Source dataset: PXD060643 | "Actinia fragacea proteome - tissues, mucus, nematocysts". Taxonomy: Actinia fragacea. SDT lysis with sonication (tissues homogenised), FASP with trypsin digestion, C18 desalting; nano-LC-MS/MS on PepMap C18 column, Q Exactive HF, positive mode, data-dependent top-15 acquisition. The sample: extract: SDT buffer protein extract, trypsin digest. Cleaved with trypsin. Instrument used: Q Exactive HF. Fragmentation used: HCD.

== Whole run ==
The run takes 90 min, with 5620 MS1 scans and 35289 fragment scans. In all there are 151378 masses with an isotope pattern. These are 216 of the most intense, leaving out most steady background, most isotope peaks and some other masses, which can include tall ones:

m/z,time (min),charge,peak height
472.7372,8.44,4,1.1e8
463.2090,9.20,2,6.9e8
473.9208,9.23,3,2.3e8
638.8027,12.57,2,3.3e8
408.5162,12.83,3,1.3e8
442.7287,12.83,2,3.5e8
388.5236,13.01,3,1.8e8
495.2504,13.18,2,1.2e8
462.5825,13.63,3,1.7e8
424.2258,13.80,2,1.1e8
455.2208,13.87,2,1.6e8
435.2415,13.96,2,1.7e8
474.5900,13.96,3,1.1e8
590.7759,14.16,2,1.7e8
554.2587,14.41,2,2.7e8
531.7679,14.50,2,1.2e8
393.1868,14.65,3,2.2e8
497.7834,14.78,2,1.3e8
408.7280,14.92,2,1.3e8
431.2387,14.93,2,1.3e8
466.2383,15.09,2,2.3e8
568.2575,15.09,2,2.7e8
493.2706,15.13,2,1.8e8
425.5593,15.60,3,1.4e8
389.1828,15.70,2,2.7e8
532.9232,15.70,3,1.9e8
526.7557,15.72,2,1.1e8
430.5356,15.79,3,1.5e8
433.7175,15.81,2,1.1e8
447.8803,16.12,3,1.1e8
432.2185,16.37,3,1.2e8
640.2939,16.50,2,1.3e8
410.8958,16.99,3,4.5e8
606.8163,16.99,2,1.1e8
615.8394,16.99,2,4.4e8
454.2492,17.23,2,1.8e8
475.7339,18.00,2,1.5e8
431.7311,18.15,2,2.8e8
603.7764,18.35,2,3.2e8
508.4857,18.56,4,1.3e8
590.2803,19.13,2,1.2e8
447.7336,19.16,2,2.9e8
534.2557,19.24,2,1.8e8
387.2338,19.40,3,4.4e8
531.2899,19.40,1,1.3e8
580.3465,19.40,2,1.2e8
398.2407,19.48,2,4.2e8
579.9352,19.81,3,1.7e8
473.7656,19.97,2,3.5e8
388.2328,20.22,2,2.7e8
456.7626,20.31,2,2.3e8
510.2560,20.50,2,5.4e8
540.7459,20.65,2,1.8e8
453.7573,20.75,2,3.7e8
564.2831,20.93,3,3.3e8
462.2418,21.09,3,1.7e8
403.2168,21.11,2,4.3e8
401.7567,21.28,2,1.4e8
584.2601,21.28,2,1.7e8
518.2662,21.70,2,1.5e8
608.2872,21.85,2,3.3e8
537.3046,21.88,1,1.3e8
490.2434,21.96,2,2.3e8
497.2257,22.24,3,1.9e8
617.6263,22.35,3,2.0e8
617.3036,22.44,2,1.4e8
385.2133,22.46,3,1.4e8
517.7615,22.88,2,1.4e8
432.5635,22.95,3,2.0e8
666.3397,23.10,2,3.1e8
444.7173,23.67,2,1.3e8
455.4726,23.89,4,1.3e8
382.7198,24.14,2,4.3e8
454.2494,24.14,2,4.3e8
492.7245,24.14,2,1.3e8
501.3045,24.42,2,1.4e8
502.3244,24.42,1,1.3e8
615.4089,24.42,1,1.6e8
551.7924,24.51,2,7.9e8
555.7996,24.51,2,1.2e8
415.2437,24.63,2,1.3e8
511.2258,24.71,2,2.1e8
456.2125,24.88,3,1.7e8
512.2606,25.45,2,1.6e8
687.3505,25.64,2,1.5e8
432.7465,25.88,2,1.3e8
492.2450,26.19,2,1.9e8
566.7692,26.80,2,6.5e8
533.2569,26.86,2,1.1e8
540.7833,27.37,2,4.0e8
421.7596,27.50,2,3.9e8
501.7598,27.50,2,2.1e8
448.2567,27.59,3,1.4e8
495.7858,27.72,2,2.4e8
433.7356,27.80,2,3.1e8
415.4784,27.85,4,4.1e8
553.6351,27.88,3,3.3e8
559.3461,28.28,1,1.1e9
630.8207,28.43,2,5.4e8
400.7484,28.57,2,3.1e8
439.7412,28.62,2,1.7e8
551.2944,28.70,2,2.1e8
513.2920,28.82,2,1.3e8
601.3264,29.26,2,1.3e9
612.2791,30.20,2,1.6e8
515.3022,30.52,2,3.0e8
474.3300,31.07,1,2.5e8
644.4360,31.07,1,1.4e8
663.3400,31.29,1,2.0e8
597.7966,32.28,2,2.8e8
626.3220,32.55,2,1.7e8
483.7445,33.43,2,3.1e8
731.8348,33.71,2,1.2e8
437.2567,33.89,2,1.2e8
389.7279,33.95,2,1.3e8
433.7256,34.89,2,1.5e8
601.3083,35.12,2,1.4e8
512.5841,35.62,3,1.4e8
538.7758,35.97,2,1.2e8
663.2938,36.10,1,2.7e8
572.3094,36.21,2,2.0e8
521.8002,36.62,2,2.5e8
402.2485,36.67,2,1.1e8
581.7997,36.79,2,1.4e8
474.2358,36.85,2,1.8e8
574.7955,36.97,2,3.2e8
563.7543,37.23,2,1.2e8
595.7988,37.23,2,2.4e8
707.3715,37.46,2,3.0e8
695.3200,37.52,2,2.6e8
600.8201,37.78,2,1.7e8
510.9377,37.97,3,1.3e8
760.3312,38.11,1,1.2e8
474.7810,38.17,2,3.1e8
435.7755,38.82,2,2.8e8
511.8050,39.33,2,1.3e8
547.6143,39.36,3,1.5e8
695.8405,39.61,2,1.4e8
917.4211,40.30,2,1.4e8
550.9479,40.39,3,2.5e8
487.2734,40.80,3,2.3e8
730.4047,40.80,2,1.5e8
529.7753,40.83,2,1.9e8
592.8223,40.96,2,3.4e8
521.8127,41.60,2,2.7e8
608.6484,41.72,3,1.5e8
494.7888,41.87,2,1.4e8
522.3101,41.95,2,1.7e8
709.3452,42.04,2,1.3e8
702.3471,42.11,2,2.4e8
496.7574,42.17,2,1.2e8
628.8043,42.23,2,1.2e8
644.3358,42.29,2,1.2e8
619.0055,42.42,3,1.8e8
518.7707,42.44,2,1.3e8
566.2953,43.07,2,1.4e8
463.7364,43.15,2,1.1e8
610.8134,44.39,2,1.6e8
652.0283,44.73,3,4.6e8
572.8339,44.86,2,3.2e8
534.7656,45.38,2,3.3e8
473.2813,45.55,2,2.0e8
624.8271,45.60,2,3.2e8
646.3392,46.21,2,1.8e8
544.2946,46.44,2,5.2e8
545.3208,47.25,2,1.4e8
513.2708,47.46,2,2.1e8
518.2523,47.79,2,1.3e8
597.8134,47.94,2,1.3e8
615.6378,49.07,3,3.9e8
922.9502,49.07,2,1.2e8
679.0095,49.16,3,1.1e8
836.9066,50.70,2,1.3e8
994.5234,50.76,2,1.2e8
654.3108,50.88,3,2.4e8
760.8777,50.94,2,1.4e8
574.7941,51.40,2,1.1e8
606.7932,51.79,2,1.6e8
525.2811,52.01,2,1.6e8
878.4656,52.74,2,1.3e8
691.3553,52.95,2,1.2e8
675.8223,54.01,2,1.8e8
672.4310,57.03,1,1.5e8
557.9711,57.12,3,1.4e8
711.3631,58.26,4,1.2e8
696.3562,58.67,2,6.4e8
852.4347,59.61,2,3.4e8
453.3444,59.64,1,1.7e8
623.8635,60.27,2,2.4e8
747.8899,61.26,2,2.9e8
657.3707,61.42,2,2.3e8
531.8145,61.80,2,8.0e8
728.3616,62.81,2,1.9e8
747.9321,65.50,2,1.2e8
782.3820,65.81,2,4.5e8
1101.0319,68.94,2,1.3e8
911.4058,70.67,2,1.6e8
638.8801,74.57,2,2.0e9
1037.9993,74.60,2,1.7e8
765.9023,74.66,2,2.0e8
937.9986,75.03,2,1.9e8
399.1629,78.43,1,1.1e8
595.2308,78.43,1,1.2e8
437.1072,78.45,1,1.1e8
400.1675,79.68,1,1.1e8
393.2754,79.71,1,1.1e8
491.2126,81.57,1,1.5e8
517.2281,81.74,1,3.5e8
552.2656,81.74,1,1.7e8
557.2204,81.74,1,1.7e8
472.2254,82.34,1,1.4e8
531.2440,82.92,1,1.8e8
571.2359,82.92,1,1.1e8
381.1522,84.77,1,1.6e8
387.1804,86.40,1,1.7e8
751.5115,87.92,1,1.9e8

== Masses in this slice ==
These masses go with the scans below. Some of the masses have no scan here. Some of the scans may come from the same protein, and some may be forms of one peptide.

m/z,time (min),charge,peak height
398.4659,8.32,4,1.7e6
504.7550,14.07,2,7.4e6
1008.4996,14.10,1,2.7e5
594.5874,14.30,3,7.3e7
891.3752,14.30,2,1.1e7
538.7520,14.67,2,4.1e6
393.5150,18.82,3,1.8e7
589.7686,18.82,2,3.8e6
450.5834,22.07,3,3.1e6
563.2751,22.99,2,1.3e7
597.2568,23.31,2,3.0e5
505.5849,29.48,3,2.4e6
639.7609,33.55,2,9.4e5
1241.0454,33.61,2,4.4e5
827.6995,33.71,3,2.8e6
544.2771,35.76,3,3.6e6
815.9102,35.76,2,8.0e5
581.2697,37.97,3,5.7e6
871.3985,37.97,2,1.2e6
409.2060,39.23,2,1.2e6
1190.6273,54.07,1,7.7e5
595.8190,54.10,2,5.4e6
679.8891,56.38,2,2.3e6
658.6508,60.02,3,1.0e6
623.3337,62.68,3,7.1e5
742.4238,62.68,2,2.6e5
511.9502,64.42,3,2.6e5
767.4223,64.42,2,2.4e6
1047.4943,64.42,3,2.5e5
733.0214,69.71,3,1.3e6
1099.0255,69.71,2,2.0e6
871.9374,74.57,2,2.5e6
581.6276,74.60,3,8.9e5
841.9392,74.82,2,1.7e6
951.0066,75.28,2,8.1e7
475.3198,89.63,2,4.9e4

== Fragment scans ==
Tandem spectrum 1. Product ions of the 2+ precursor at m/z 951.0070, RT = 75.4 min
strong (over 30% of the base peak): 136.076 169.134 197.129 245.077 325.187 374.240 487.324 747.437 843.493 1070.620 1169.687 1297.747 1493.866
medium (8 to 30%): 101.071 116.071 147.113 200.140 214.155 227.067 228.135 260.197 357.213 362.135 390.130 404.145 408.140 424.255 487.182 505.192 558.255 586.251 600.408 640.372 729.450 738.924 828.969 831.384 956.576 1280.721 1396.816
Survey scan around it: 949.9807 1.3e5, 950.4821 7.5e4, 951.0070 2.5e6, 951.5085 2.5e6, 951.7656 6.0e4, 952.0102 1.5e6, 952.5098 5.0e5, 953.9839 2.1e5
Fragment assignments: 147.113 y1, 260.197 y2, 374.240 y3, 487.324 y4, 600.408 y5, 729.450 y6, 843.493 y7, 956.576 y8, 1070.620 y9, 1169.687 y10, 1297.747 y11, 1396.816 y12, 1493.866 y13, 747.437 y13(2+), 828.969 y14(2+), 245.077 b2, 408.140 b3, 505.192 b4, 831.384 b7, 357.213 y3-NH3, 1280.721 y11-NH3, 640.372 y11-H2O(2+), 738.924 y13-NH3(2+), 227.067 b2-H2O, 390.130 b3-H2O, 487.182 b4-H2O, 586.251 b5-H2O, 169.134 internal PV-CO, 197.129 internal PV, 200.140 internal VQ-CO, 228.135 internal VQ, 325.187 internal PVQ, 424.255 internal PVQV, 101.071 imm Q, 136.076 imm Y
Suggested sequence: EDYPVQVNLNELLNIK
How sure: 0.99

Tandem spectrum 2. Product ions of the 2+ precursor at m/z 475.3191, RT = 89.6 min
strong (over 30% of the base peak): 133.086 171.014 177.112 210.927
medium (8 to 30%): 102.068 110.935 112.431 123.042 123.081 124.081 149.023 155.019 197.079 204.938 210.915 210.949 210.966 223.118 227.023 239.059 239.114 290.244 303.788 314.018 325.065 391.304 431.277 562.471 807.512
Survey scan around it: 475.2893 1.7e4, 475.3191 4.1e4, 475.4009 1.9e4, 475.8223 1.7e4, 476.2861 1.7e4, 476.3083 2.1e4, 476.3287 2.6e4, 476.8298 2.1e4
Fragment assignments: no ion series assigned
Suggested sequence: not identified

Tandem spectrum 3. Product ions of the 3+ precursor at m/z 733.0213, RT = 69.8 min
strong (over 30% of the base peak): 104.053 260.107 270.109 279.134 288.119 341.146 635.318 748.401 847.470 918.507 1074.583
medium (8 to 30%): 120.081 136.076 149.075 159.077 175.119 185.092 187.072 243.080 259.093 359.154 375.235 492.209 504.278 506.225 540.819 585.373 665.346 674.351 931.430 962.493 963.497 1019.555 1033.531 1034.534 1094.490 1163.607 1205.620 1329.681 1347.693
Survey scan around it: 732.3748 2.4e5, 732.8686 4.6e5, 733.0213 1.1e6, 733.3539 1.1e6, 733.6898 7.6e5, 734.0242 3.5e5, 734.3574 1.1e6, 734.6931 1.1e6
Fragment assignments: 175.119 y1, 375.235 y3, 504.278 y4, 635.318 y5, 748.401 y6, 847.470 y7, 918.507 y8, 1019.555 y9, 1163.607 y11, 1347.693 y13, 674.351 y13(2+), 187.072 b2, 288.119 b3, 359.154 b4, 506.225 b5, 1329.681 y13-H2O, 665.346 y13-H2O(2+), 270.109 b3-H2O, 341.146 b4-H2O, 159.077 a2, 185.092 internal PS, 104.053 imm M, 120.081 imm F
Suggested sequence: DATAFGATN[+0.9840]PSSGTAVLMETVR
How sure: 0.85

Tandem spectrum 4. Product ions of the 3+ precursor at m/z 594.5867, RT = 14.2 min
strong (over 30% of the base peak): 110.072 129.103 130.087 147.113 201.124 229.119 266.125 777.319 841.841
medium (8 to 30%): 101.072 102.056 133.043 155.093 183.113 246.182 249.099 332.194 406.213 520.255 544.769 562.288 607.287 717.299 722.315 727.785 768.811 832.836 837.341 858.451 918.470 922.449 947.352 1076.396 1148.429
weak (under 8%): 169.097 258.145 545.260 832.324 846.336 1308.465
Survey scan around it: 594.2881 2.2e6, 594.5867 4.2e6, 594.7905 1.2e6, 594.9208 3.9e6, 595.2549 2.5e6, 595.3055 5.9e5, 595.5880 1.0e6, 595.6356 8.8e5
Fragment assignments: 147.113 y1, 246.182 y2, 406.213 y3, 520.255 y4, 607.287 y5, 722.315 y6, 837.341 y7, 727.785 y12(2+), 777.319 y13(2+), 841.841 y14(2+), 229.119 b2, 129.103 y1-H2O, 130.087 y1-NH3, 768.811 y13-NH3(2+), 832.836 y14-H2O(2+), 201.124 a2, 102.056 imm E, 133.043 imm C(cam)
Suggested sequence: VEVC[+57.0215]REGDDN[+0.9840]SNC[+57.0215]VK
How sure: 0.99

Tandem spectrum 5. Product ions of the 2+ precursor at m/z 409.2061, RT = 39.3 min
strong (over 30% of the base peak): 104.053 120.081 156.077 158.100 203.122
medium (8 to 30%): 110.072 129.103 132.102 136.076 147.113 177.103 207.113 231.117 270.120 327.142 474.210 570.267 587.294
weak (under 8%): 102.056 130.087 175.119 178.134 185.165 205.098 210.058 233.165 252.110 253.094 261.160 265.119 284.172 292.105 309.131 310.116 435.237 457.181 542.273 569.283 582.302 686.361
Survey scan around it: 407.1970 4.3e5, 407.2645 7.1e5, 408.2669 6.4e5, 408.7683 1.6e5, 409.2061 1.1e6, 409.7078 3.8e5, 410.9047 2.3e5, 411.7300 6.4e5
Fragment assignments: 156.077 y1, 270.120 y2, 327.142 y3, 474.210 y4, 587.294 y5, 686.361 y6, 231.117 b2, 252.110 y2-H2O, 253.094 y2-NH3, 309.131 y3-H2O, 310.116 y3-NH3, 457.181 y4-NH3, 570.267 y5-NH3, 203.122 a2, 177.103 internal FG-CO, 205.098 internal FG, 233.165 internal LF-CO, 261.160 internal LF, 104.053 imm M, 110.072 imm H, 120.081 imm F
Suggested sequence: MVLFGNH
How sure: 0.99

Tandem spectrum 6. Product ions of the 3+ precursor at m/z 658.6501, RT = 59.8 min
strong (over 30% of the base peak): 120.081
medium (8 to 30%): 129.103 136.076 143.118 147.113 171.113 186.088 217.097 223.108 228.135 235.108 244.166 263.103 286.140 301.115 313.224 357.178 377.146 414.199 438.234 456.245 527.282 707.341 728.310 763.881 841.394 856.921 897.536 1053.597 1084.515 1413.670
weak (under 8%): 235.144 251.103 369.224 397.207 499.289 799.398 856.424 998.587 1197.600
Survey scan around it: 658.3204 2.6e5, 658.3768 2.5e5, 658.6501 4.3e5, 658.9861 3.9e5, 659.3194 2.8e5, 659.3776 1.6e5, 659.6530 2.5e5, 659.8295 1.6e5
Fragment assignments: 147.113 y1, 397.207 y3, 728.310 y6, 841.394 y7, 1084.515 y9, 1197.600 y10, 1413.670 y12, 707.341 y12(2+), 763.881 y13(2+), 799.398 y14(2+), 856.424 y15(2+), 263.103 b2, 377.146 b3, 129.103 y1-H2O, 235.108 a2, 186.088 internal NA, 223.108 internal SY-CO, 251.103 internal SY, 301.115 internal DNA, 414.199 internal DNAI, 120.081 imm F, 136.076 imm Y, 856.921 y15(2+) iso1
Suggested sequence: FDNAISELDKLSEDSYK
How sure: 0.99

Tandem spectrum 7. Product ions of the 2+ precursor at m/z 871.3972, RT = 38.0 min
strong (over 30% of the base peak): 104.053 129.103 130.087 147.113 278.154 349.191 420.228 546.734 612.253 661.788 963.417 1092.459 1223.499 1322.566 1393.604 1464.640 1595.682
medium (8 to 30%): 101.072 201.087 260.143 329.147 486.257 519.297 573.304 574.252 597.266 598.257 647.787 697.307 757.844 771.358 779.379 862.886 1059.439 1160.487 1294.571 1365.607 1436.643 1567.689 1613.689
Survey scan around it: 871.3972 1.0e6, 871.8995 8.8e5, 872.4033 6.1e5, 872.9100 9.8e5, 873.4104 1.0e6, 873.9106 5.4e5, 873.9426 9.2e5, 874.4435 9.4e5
Fragment assignments: 147.113 y1, 278.154 y2, 349.191 y3, 420.228 y4, 519.297 y5, 779.379 y7, 771.358 y13(2+), 201.087 b2, 329.147 b3, 963.417 b8, 1092.459 b9, 546.734 b9(2+), 1223.499 b10, 612.253 b10(2+), 1322.566 b11, 661.788 b11(2+), 1393.604 b12, 697.307 b12(2+), 1464.640 b13, 1595.682 b14, 129.103 y1-H2O, 130.087 y1-NH3, 260.143 y2-H2O, 1294.571 a11, 1365.607 a12, 1436.643 a13, 1567.689 a14, 862.886 precursor-NH3(2+), 101.072 imm Q, 104.053 imm M
Suggested sequence: AEQAERYDEMVAAMK
How sure: 0.99

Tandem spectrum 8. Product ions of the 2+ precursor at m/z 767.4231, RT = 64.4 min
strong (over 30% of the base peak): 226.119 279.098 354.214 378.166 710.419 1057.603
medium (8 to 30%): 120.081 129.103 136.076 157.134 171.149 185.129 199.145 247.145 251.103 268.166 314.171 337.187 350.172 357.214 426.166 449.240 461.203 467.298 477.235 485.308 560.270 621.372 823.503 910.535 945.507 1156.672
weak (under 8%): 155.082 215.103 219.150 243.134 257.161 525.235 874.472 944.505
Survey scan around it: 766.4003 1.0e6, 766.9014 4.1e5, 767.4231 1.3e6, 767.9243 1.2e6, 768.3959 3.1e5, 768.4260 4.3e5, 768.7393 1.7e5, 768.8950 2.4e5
Fragment assignments: 357.214 y4, 485.308 y5, 710.419 y7, 823.503 y8, 910.535 y9, 1057.603 y10, 1156.672 y11, 279.098 b2, 378.166 b3, 477.235 b4, 185.129 y2-H2O, 251.103 a2, 350.172 a3, 449.240 a4, 155.082 internal PG, 171.149 internal VV-CO, 199.145 internal VV, 215.103 internal DV, 219.150 internal VF-CO, 226.119 internal PQ, 247.145 internal VF, 257.161 internal QK, 268.166 internal PGL, 314.171 internal DVV, 354.214 internal PQK, 467.298 internal LPQK, 621.372 internal PQKPGL, 120.081 imm F, 136.076 imm Y
Suggested sequence: YDVVFSLPQKPGLA
How sure: 0.99

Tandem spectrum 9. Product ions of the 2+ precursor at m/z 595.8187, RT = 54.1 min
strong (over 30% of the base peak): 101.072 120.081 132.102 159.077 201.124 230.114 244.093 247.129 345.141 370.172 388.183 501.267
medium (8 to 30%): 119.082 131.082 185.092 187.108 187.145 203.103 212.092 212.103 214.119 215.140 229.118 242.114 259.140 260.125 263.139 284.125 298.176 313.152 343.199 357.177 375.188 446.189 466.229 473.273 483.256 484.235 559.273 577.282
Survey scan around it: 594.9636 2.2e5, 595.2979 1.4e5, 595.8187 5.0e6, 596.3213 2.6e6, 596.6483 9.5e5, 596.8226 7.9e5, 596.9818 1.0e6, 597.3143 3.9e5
Fragment assignments: 132.102 y1, 247.129 y2, 375.188 y3, 577.282 y5, 159.077 b2, 260.125 b3, 388.183 b4, 501.267 b5, 229.118 y2-H2O, 357.177 y3-H2O, 559.273 y5-H2O, 242.114 b3-H2O, 370.172 b4-H2O, 483.256 b5-H2O, 131.082 a2, 473.273 a5, 185.092 internal TT-H2O, 187.145 internal LT-CO, 203.103 internal TT, 212.103 internal TQ-H2O, 215.140 internal LT, 230.114 internal TQ, 244.093 internal QD, 343.199 internal TQI, 345.141 internal TQD, 446.189 internal TTQD, 101.072 imm Q
Suggested sequence: SATQILTTQDI
How sure: 0.99

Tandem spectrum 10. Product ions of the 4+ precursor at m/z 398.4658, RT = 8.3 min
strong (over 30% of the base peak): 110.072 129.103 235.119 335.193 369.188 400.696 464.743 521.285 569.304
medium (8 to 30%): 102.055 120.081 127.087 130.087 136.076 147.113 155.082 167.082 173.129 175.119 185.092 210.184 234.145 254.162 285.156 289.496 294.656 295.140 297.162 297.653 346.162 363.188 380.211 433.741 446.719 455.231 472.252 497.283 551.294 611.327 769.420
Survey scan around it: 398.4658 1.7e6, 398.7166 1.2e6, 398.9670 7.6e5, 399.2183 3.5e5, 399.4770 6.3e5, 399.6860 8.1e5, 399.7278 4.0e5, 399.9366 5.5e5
Fragment assignments: 147.113 y1, 234.145 y2, 335.193 y3, 472.252 y4, 569.304 y5, 285.156 y5(2+), 769.420 y7, 433.741 y8(2+), 289.496 y8(3+), 254.162 b2, 369.188 b3, 497.283 b4, 611.327 b5, 363.188 b6(2+), 455.231 b8(2+), 129.103 y1-H2O, 130.087 y1-NH3, 551.294 y5-H2O, 297.162 b5-H2O(2+), 297.653 b5-NH3(2+), 446.719 b8-NH3(2+), 167.082 internal PS-H2O, 185.092 internal PS, 235.119 internal PH, 110.072 imm H
Suggested sequence: RPDKNNPSIPHTSK
How sure: 0.99

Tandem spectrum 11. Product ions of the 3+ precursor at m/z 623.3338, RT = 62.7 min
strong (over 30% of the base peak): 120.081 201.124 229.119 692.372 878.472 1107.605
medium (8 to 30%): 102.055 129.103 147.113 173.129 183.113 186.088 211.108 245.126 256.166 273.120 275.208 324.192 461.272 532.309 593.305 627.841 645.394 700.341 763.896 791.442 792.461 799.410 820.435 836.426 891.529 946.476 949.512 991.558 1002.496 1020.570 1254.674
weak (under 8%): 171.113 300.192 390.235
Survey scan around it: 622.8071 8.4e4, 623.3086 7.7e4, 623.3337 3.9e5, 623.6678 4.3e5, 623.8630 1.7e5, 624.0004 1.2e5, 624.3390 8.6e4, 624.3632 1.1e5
Fragment assignments: 147.113 y1, 275.208 y2, 390.235 y3, 461.272 y4, 532.309 y5, 645.394 y6, 792.461 y7, 891.529 y8, 1020.570 y9, 1107.605 y10, 1254.674 y11, 627.841 y11(2+), 763.896 y15(2+), 820.435 y16(2+), 229.119 b2, 129.103 y1-H2O, 211.108 b2-H2O, 324.192 b3-H2O, 102.055 a1, 201.124 a2, 171.113 internal LG, 273.120 internal GSGA, 120.081 imm F
Suggested sequence: EVLGSGAFSEVFLAADKK
How sure: 0.99
Likely interfering peptide: AAILSVVSFSPR (2+, m/z 623.86): 256.166 b3, 593.305 y5, 692.372 y6, 791.442 y7, 878.472 y8, 991.558 y9

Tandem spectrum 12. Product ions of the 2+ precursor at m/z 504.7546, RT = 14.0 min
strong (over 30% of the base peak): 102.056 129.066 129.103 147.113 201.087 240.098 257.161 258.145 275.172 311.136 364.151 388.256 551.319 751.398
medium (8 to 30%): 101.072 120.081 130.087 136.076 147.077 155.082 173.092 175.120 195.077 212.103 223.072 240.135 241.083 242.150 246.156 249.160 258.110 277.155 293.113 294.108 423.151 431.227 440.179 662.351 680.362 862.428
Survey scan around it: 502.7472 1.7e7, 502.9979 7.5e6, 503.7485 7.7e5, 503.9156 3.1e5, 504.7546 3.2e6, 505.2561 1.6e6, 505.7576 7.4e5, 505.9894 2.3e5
Fragment assignments: 147.113 y1, 275.172 y2, 388.256 y3, 551.319 y4, 680.362 y5, 751.398 y6, 258.110 b2, 129.103 y1-H2O, 130.087 y1-NH3, 257.161 y2-H2O, 258.145 y2-NH3, 662.351 y5-H2O, 862.428 y7-NH3, 431.227 y7-H2O(2+), 240.098 b2-H2O, 241.083 b2-NH3, 311.136 b3-H2O, 440.179 b4-H2O, 102.056 a1, 173.092 internal AE-CO, 201.087 internal AE, 242.150 internal IQ, 249.160 internal YI-CO, 277.155 internal YI, 293.113 internal EY, 364.151 internal AEY, 101.072 imm Q, 136.076 imm Y
Suggested sequence: EQAEYIQK
How sure: 0.99

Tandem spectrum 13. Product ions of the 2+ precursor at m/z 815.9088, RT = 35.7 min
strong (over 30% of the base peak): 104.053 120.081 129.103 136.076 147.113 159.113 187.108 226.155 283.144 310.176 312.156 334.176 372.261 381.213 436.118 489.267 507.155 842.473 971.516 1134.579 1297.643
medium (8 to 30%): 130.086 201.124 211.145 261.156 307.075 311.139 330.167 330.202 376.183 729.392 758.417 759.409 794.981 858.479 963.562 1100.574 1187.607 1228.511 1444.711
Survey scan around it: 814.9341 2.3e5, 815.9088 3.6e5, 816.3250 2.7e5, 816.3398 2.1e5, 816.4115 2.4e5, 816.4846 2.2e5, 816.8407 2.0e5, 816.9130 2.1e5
Fragment assignments: 147.113 y1, 372.261 y3, 729.392 y6, 842.473 y7, 971.516 y8, 1134.579 y9, 1297.643 y10, 1444.711 y11, 187.108 b2, 334.176 b3, 129.103 y1-H2O, 130.086 y1-NH3, 159.113 a2, 226.155 internal PK, 283.144 internal FY-CO, 311.139 internal FY, 120.081 imm F, 136.076 imm Y
Suggested sequence: SVFYYEIQNDPKK
How sure: 0.99

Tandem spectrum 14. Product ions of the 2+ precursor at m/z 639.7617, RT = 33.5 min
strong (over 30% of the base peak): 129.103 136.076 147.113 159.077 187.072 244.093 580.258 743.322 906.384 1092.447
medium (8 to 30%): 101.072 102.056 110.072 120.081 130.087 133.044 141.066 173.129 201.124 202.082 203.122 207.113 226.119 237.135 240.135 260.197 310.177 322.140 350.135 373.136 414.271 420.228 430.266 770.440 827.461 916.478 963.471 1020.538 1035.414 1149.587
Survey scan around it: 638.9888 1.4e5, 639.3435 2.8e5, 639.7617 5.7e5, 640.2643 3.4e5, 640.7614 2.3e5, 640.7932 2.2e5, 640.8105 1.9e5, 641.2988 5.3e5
Fragment assignments: 147.113 y1, 260.197 y2, 420.228 y3, 580.258 y4, 743.322 y5, 906.384 y6, 1092.447 y8, 187.072 b2, 244.093 b3, 373.136 b4, 129.103 y1-H2O, 130.087 y1-NH3, 159.077 a2, 350.135 internal GQ[+0.9840]Y, 133.044 imm C(cam), 136.076 imm Y
Suggested sequence: DAGQ[+0.9840]YYC[+57.0215]C[+57.0215]IK
How sure: 0.99

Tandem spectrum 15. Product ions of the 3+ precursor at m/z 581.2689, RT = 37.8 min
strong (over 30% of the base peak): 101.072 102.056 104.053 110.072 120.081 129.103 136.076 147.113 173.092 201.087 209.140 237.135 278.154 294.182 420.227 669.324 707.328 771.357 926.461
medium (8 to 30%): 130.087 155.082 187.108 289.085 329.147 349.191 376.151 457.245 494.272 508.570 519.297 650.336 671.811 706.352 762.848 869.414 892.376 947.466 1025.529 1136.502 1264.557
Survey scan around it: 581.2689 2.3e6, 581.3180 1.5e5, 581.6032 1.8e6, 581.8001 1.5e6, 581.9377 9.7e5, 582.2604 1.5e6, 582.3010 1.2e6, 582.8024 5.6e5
Same neutral mass as scan 7, in a different charge state and at about the same time. The peaks in common include scan 7's b2, b3, y1, y2, y3, y4, y5 and y13(2+).
Fragment assignments: 147.113 y1, 278.154 y2, 349.191 y3, 420.227 y4, 519.297 y5, 650.336 y6, 671.811 y11(2+), 707.328 y12(2+), 771.357 y13(2+), 201.087 b2, 329.147 b3, 129.103 y1-H2O, 130.087 y1-NH3, 762.848 y13-NH3(2+), 173.092 a2, 101.072 imm Q, 102.056 imm E, 104.053 imm M, 136.076 imm Y
Suggested sequence: AEQAERYDEMVAAMK
How sure: 0.99

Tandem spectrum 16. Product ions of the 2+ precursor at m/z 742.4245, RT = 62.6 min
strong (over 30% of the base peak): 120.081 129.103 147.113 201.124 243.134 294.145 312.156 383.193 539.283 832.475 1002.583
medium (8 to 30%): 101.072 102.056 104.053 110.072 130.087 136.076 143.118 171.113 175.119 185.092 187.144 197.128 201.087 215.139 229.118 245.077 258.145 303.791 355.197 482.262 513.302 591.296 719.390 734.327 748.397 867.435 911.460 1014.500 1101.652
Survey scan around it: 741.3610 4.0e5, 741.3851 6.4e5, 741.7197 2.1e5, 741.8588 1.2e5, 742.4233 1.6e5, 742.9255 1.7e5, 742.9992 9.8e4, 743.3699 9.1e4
Fragment assignments: 147.113 y1, 591.296 y5, 719.390 y6, 832.475 y7, 1002.583 y9, 1101.652 y10, 312.156 b3, 383.193 b4, 482.262 b5, 539.283 b6, 129.103 y1-H2O, 130.087 y1-NH3, 258.145 y2-H2O, 294.145 b3-H2O, 185.092 a2, 355.197 a4, 143.118 internal VA-CO, 171.113 internal VA, 201.124 internal TV, 101.072 imm Q, 102.056 imm E
Suggested sequence: [-17.0265]-QTVAVGIIKDVTEK
How sure: 0.99

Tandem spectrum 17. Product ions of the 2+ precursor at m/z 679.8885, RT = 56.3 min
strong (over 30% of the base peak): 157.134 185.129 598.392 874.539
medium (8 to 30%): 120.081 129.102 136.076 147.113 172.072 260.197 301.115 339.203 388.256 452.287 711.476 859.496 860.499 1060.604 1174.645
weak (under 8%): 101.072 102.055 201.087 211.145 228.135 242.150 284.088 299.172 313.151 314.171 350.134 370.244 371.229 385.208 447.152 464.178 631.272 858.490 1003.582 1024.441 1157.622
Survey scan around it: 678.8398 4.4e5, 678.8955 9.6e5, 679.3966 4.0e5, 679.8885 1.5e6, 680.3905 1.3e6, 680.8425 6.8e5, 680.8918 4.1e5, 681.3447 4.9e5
Fragment assignments: 147.113 y1, 260.197 y2, 388.256 y3, 598.392 y5, 711.476 y6, 874.539 y7, 1003.582 y8, 1060.604 y9, 1174.645 y10, 185.129 b2, 299.172 b3, 129.102 y1-H2O, 370.244 y3-H2O, 371.229 y3-NH3, 1157.622 y10-NH3, 631.272 b6-NH3, 157.134 a2, 172.072 internal NG, 211.145 internal LP, 228.135 internal IN, 242.150 internal LQ, 301.115 internal NGE, 339.203 internal PLQ, 350.134 internal GEY, 452.287 internal LPLQ, 464.178 internal NGEY, 101.072 imm Q, 102.055 imm E, 136.076 imm Y
Suggested sequence: AINGEYLPLQLK
How sure: 0.99

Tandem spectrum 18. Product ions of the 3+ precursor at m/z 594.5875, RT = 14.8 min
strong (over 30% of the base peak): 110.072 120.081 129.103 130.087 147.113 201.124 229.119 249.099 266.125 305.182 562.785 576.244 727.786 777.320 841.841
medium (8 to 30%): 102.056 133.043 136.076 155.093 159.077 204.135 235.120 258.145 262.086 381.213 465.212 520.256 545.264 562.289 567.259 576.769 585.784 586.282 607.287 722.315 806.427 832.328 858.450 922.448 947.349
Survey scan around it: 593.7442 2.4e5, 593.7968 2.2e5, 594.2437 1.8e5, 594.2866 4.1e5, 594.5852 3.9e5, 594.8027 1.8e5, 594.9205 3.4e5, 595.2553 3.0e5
Same precursor as scan 4. The peaks in common include that scan's b2, y1, y4, y5, y6, y12(2+), y13(2+) and y14(2+).
Fragment assignments: 147.113 y1, 520.256 y4, 607.287 y5, 722.315 y6, 727.786 y12(2+), 777.320 y13(2+), 841.841 y14(2+), 229.119 b2, 129.103 y1-H2O, 130.087 y1-NH3, 201.124 a2, 102.056 imm E, 133.043 imm C(cam)
Suggested sequence: VEVC[+57.0215]REGDDN[+0.9840]SNC[+57.0215]VK
How sure: 0.98

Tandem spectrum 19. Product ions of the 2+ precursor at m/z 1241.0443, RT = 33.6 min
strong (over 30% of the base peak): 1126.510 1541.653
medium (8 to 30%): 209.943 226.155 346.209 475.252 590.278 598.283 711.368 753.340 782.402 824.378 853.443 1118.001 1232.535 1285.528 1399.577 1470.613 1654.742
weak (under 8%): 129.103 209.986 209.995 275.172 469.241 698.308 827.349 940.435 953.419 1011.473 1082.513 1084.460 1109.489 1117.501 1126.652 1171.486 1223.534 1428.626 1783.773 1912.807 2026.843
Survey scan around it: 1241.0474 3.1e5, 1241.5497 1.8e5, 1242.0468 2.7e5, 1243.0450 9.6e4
Fragment assignments: 275.172 y2, 346.209 y3, 475.252 y4, 590.278 y5, 753.340 y6, 824.378 y7, 953.419 y8, 1084.460 y9, 1171.486 y10, 1285.528 y11, 1399.577 y12, 1470.613 y13, 1541.653 y14, 1654.742 y15, 1783.773 y16, 1912.807 y17, 2026.843 y18, 1126.510 y20(2+), 698.308 b6, 827.349 b7, 940.435 b8, 1011.473 b9, 1082.513 b10, 129.103 y1-H2O, 1117.501 y20-H2O(2+), 1118.001 y20-NH3(2+), 1232.535 precursor-NH3(2+), 226.155 internal PK, 469.241 internal PKNE, 598.283 internal PKNEE, 711.368 internal PKNEEI
Suggested sequence: NDPKNEEIAANNSMEAYDEAQK
How sure: 0.99

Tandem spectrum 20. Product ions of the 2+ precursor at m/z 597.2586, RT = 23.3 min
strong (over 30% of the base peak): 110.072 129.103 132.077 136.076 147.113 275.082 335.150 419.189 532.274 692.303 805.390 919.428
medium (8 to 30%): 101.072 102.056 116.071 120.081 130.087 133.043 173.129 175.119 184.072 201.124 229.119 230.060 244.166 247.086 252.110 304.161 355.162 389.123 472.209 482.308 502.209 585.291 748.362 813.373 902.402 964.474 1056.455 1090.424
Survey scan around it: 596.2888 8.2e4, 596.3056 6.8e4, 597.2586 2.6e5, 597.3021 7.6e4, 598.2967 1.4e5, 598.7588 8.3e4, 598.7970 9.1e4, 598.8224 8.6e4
Fragment assignments: 175.119 y1, 692.303 y5, 805.390 y6, 919.428 y7, 275.082 b2, 389.123 b3, 502.209 b4, 902.402 y7-NH3, 133.043 a1, 247.086 a2, 102.056 imm E
Suggested sequence: C[+57.0215]NNIEC[+57.0215]LDR
How sure: 0.25
Other contenders: C[+57.0215]NINEC[+57.0215]LDR 0.15

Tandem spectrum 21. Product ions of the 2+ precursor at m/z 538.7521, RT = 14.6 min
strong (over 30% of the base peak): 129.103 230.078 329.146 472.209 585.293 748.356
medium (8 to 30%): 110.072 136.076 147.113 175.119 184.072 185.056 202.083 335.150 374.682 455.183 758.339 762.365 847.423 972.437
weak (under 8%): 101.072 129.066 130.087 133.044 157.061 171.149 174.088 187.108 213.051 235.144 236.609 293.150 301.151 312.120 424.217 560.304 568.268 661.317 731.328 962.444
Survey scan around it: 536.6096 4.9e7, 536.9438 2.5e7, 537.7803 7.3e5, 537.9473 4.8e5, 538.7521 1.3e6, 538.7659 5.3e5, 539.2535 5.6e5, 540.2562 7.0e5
Fragment assignments: 175.119 y1, 335.150 y2, 472.209 y3, 585.293 y4, 293.150 y4(2+), 748.356 y5, 374.682 y5(2+), 847.423 y6, 424.217 y6(2+), 962.444 y7, 230.078 b2, 329.146 b3, 455.183 y3-NH3, 568.268 y4-NH3, 731.328 y5-NH3, 213.051 b2-NH3, 312.120 b3-NH3, 202.083 a2, 301.151 a3, 110.072 imm H, 133.044 imm C(cam), 136.076 imm Y
Suggested sequence: NDVYLHC[+57.0215]R
How sure: 0.99

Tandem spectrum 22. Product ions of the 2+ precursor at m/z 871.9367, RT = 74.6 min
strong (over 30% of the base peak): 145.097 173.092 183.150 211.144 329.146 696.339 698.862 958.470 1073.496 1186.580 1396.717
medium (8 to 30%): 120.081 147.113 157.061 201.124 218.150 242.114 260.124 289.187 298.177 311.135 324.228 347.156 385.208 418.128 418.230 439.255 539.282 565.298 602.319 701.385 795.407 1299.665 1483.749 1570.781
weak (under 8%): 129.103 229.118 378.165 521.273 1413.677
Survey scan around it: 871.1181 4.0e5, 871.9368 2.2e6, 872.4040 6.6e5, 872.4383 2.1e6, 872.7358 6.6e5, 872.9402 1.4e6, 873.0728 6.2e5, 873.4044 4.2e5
Fragment assignments: 147.113 y1, 218.150 y2, 289.187 y3, 418.230 y4, 565.298 y5, 696.339 y6, 795.407 y7, 958.470 y8, 1073.496 y9, 1186.580 y10, 1299.665 y11, 1396.717 y12, 698.862 y12(2+), 1483.749 y13, 1570.781 y14, 173.092 b2, 260.124 b3, 347.156 b4, 129.103 y1-H2O, 201.124 y2-NH3, 242.114 b3-H2O, 329.146 b4-H2O, 539.282 b6-H2O, 145.097 a2, 183.150 internal PL-CO, 211.144 internal PL, 229.118 internal ID, 298.177 internal SPL, 324.228 internal PLI, 378.165 internal DYV, 385.208 internal SSPL, 439.255 internal PLID, 602.319 internal PLIDY, 701.385 internal PLIDYV, 120.081 imm F
Suggested sequence: TASSPLIDYVMFEAAK
How sure: 0.99

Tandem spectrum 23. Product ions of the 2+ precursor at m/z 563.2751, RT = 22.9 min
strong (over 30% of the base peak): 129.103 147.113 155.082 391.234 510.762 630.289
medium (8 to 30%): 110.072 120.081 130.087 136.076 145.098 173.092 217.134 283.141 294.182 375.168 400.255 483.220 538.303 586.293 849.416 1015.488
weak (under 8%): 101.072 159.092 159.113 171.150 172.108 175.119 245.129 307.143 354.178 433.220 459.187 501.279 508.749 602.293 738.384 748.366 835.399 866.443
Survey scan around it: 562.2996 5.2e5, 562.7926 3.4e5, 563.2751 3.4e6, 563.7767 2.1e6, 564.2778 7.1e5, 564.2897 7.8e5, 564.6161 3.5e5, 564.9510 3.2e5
Fragment assignments: no ion series assigned
Suggested sequence: no reliable match

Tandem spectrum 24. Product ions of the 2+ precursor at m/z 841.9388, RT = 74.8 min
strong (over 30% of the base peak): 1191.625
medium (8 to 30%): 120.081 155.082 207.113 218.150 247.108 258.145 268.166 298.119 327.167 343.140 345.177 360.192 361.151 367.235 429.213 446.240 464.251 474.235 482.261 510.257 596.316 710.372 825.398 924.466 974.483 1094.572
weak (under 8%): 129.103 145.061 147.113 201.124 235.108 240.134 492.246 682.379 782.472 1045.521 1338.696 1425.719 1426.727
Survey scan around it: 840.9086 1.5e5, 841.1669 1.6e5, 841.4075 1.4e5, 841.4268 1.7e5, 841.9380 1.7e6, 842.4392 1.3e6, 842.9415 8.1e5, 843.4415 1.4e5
Fragment assignments: 147.113 y1, 218.150 y2, 510.257 y4, 710.372 y6, 825.398 y7, 924.466 y8, 1094.572 y10, 1191.625 y11, 596.316 y11(2+), 1338.696 y12, 1425.719 y13, 145.061 b2, 258.145 b3, 345.177 b4, 492.246 b5, 129.103 y1-H2O, 201.124 y2-NH3, 240.134 b3-H2O, 327.167 b4-H2O, 474.235 b5-H2O, 464.251 a5, 155.082 internal PG, 207.113 internal SF-CO, 235.108 internal SF, 268.166 internal PGL, 367.235 internal PGLV, 482.261 internal PGLVD, 120.081 imm F, 1426.727 y13 iso1
Suggested sequence: SGLSFPGLVDSIYEAK
How sure: 0.99

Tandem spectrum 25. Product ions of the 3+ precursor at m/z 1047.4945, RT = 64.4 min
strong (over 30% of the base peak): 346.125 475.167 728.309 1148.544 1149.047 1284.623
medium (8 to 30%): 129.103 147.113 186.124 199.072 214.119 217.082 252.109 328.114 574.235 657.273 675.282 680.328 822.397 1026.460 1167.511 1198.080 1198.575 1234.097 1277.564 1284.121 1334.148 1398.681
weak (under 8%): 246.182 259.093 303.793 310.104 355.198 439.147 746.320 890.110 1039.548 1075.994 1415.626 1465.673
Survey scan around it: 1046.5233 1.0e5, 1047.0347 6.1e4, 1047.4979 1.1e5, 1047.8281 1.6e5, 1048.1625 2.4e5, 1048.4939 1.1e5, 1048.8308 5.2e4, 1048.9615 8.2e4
Fragment assignments: no ion series assigned
Suggested sequence: not identified

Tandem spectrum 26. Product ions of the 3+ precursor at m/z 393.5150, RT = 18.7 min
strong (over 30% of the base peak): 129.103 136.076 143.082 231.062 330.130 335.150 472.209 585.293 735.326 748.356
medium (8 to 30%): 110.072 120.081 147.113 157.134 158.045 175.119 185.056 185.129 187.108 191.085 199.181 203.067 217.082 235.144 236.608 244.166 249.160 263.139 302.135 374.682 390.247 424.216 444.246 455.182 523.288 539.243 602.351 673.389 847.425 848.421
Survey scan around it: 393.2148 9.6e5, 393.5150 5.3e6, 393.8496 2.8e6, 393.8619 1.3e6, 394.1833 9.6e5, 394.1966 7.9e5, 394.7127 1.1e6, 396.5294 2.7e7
Relative to scan 21, the neutral mass is about 102.03 Da heavier. Recurring here: scan 21's y1, y2, y3, y4, y5, y5(2+), y6 and y6(2+).
Fragment assignments: 175.119 y1, 335.150 y2, 472.209 y3, 236.608 y3(2+), 585.293 y4, 748.356 y5, 374.682 y5(2+), 847.425 y6, 424.216 y6(2+), 539.243 y8(2+), 217.082 b2, 455.182 y3-NH3, 203.067 internal N[+0.9840]D-CO, 231.062 internal N[+0.9840]D, 235.144 internal VY-CO, 263.139 internal VY, 330.130 internal N[+0.9840]DV, 110.072 imm H, 136.076 imm Y, 848.421 y6 iso1
Suggested sequence: TN[+0.9840]DVYLHC[+57.0215]R
How sure: 0.99

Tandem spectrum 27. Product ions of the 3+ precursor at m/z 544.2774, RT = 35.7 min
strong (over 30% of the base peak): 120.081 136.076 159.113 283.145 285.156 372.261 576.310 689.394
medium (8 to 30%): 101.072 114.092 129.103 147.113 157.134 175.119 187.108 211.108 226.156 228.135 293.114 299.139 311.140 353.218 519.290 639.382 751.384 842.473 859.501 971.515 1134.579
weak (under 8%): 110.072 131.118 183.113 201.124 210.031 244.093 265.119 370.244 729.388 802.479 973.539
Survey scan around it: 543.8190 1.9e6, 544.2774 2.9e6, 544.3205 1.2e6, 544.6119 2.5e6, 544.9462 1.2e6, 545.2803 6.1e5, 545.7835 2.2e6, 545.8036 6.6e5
Same neutral mass as scan 13, at another charge and at about the same time. The peaks in common include scan 13's b2, y1, y3, y6, y7, y8 and y9.
Fragment assignments: 147.113 y1, 372.261 y3, 729.388 y6, 842.473 y7, 971.515 y8, 1134.579 y9, 187.108 b2, 129.103 y1-H2O, 159.113 a2, 101.072 imm Q, 120.081 imm F, 136.076 imm Y
Suggested sequence: SVFYYEIQNDPKK
How sure: 0.99

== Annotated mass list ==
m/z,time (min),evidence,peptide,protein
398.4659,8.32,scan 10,RPDKNNPSIPHTSK,Aminopeptidase NAALADL1 (A0A6P8I5P1)
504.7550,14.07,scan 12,EQAEYIQK,Aminopeptidase NAALADL1 (A0A6P8I5P1)
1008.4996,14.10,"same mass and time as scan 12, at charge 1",EQAEYIQK,Aminopeptidase NAALADL1 (A0A6P8I5P1)
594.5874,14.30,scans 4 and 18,VEVC[+57.0215]REGDDN[+0.9840]SNC[+57.0215]VK,ZP domain-containing protein-like (A0A6P8H8V9)
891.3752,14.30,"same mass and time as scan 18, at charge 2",VEVC[+57.0215]REGDDN[+0.9840]SNC[+57.0215]VK,ZP domain-containing protein-like (A0A6P8H8V9)
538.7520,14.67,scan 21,NDVYLHC[+57.0215]R,ZP domain-containing protein-like (A0A6P8H8V9)
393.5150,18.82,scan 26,TN[+0.9840]DVYLHC[+57.0215]R,ZP domain-containing protein-like (A0A6P8H8V9)
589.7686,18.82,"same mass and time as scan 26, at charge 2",TN[+0.9840]DVYLHC[+57.0215]R,ZP domain-containing protein-like (A0A6P8H8V9)
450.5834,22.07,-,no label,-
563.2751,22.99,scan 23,no label,-
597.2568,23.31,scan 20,C[+57.0215]NNIEC[+57.0215]LDR (only a guess),-
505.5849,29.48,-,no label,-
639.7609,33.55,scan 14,DAGQ[+0.9840]YYC[+57.0215]C[+57.0215]IK,Uncharacterized protein LOC116290776 (A0A6P8HM64)
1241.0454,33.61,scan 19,NDPKNEEIAANNSMEAYDEAQK,14-3-3-like protein (A0A6P8IWK4)
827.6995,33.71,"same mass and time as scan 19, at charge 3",NDPKNEEIAANNSMEAYDEAQK,14-3-3-like protein (A0A6P8IWK4)
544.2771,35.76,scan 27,SVFYYEIQNDPKK,14-3-3-like protein (A0A6P8IWK4)
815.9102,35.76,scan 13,SVFYYEIQNDPKK,14-3-3-like protein (A0A6P8IWK4)
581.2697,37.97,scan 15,AEQAERYDEMVAAMK,14-3-3-like protein (A0A6P8IWK4)
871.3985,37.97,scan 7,AEQAERYDEMVAAMK,14-3-3-like protein (A0A6P8IWK4)
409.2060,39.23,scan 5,MVLFGNH,Aminopeptidase NAALADL1 (A0A6P8I5P1)
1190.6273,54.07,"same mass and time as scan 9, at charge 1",SATQILTTQDI,Aminopeptidase NAALADL1 (A0A6P8I5P1)
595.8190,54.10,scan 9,SATQILTTQDI,Aminopeptidase NAALADL1 (A0A6P8I5P1)
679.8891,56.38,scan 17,AINGEYLPLQLK,von Willebrand factor D and EGF domain-containing protein-like (A0A6P8IRQ8)
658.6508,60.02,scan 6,FDNAISELDKLSEDSYK,14-3-3-like protein (A0A6P8IWK4)
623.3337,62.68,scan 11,EVLGSGAFSEVFLAADKK,Calcium/calmodulin-dependent protein kinase type 1D-like (A0A6P8I3K7)
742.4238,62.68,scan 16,[-17.0265]-QTVAVGIIKDVTEK,Elongation factor 1-alpha (A0A6P8HMH9)
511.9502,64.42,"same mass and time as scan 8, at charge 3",YDVVFSLPQKPGLA,Aminopeptidase NAALADL1 (A0A6P8I5P1)
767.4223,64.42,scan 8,YDVVFSLPQKPGLA,Aminopeptidase NAALADL1 (A0A6P8I5P1)
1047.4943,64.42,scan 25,no label,-
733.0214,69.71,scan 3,DATAFGATN[+0.9840]PSSGTAVLMETVR,Aminopeptidase NAALADL1 (A0A6P8I5P1)
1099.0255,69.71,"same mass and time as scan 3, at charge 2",DATAFGATN[+0.9840]PSSGTAVLMETVR,Aminopeptidase NAALADL1 (A0A6P8I5P1)
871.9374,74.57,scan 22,TASSPLIDYVMFEAAK,Aminopeptidase NAALADL1 (A0A6P8I5P1)
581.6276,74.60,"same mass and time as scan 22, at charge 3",TASSPLIDYVMFEAAK,Aminopeptidase NAALADL1 (A0A6P8I5P1)
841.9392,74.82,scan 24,SGLSFPGLVDSIYEAK,Aminopeptidase NAALADL1 (A0A6P8I5P1)
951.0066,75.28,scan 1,EDYPVQVNLNELLNIK,ZP domain-containing protein-like (A0A6P8H8V9)
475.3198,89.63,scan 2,no label,-

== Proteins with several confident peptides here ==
- Scans 1, 4, 18, 21 and 26: 4 peptides of ZP domain-containing protein-like (LOC116286477, A0A6P8H8V9, Actinia tenebrosa). These scans cover residues 190-205 and 275-298 of its 392 residues.
- Scans 3, 5, 8, 9, 10, 12, 22 and 24: 8 peptides of Aminopeptidase NAALADL1 (LOC116299362, A0A6P8I5P1, Actinia tenebrosa). These scans cover residues 113-120, 135-148, 384-390, 392-413, 478-493, 514-527, 712-727 and 748-758 of its 758 residues.
- Scans 6, 7, 13, 15, 19 and 27: 4 peptides of 14-3-3-like protein (LOC116304787, A0A6P8IWK4, Actinia tenebrosa). These scans cover residues 14-28, 139-160, 181-193 and 202-218 of its 260 residues.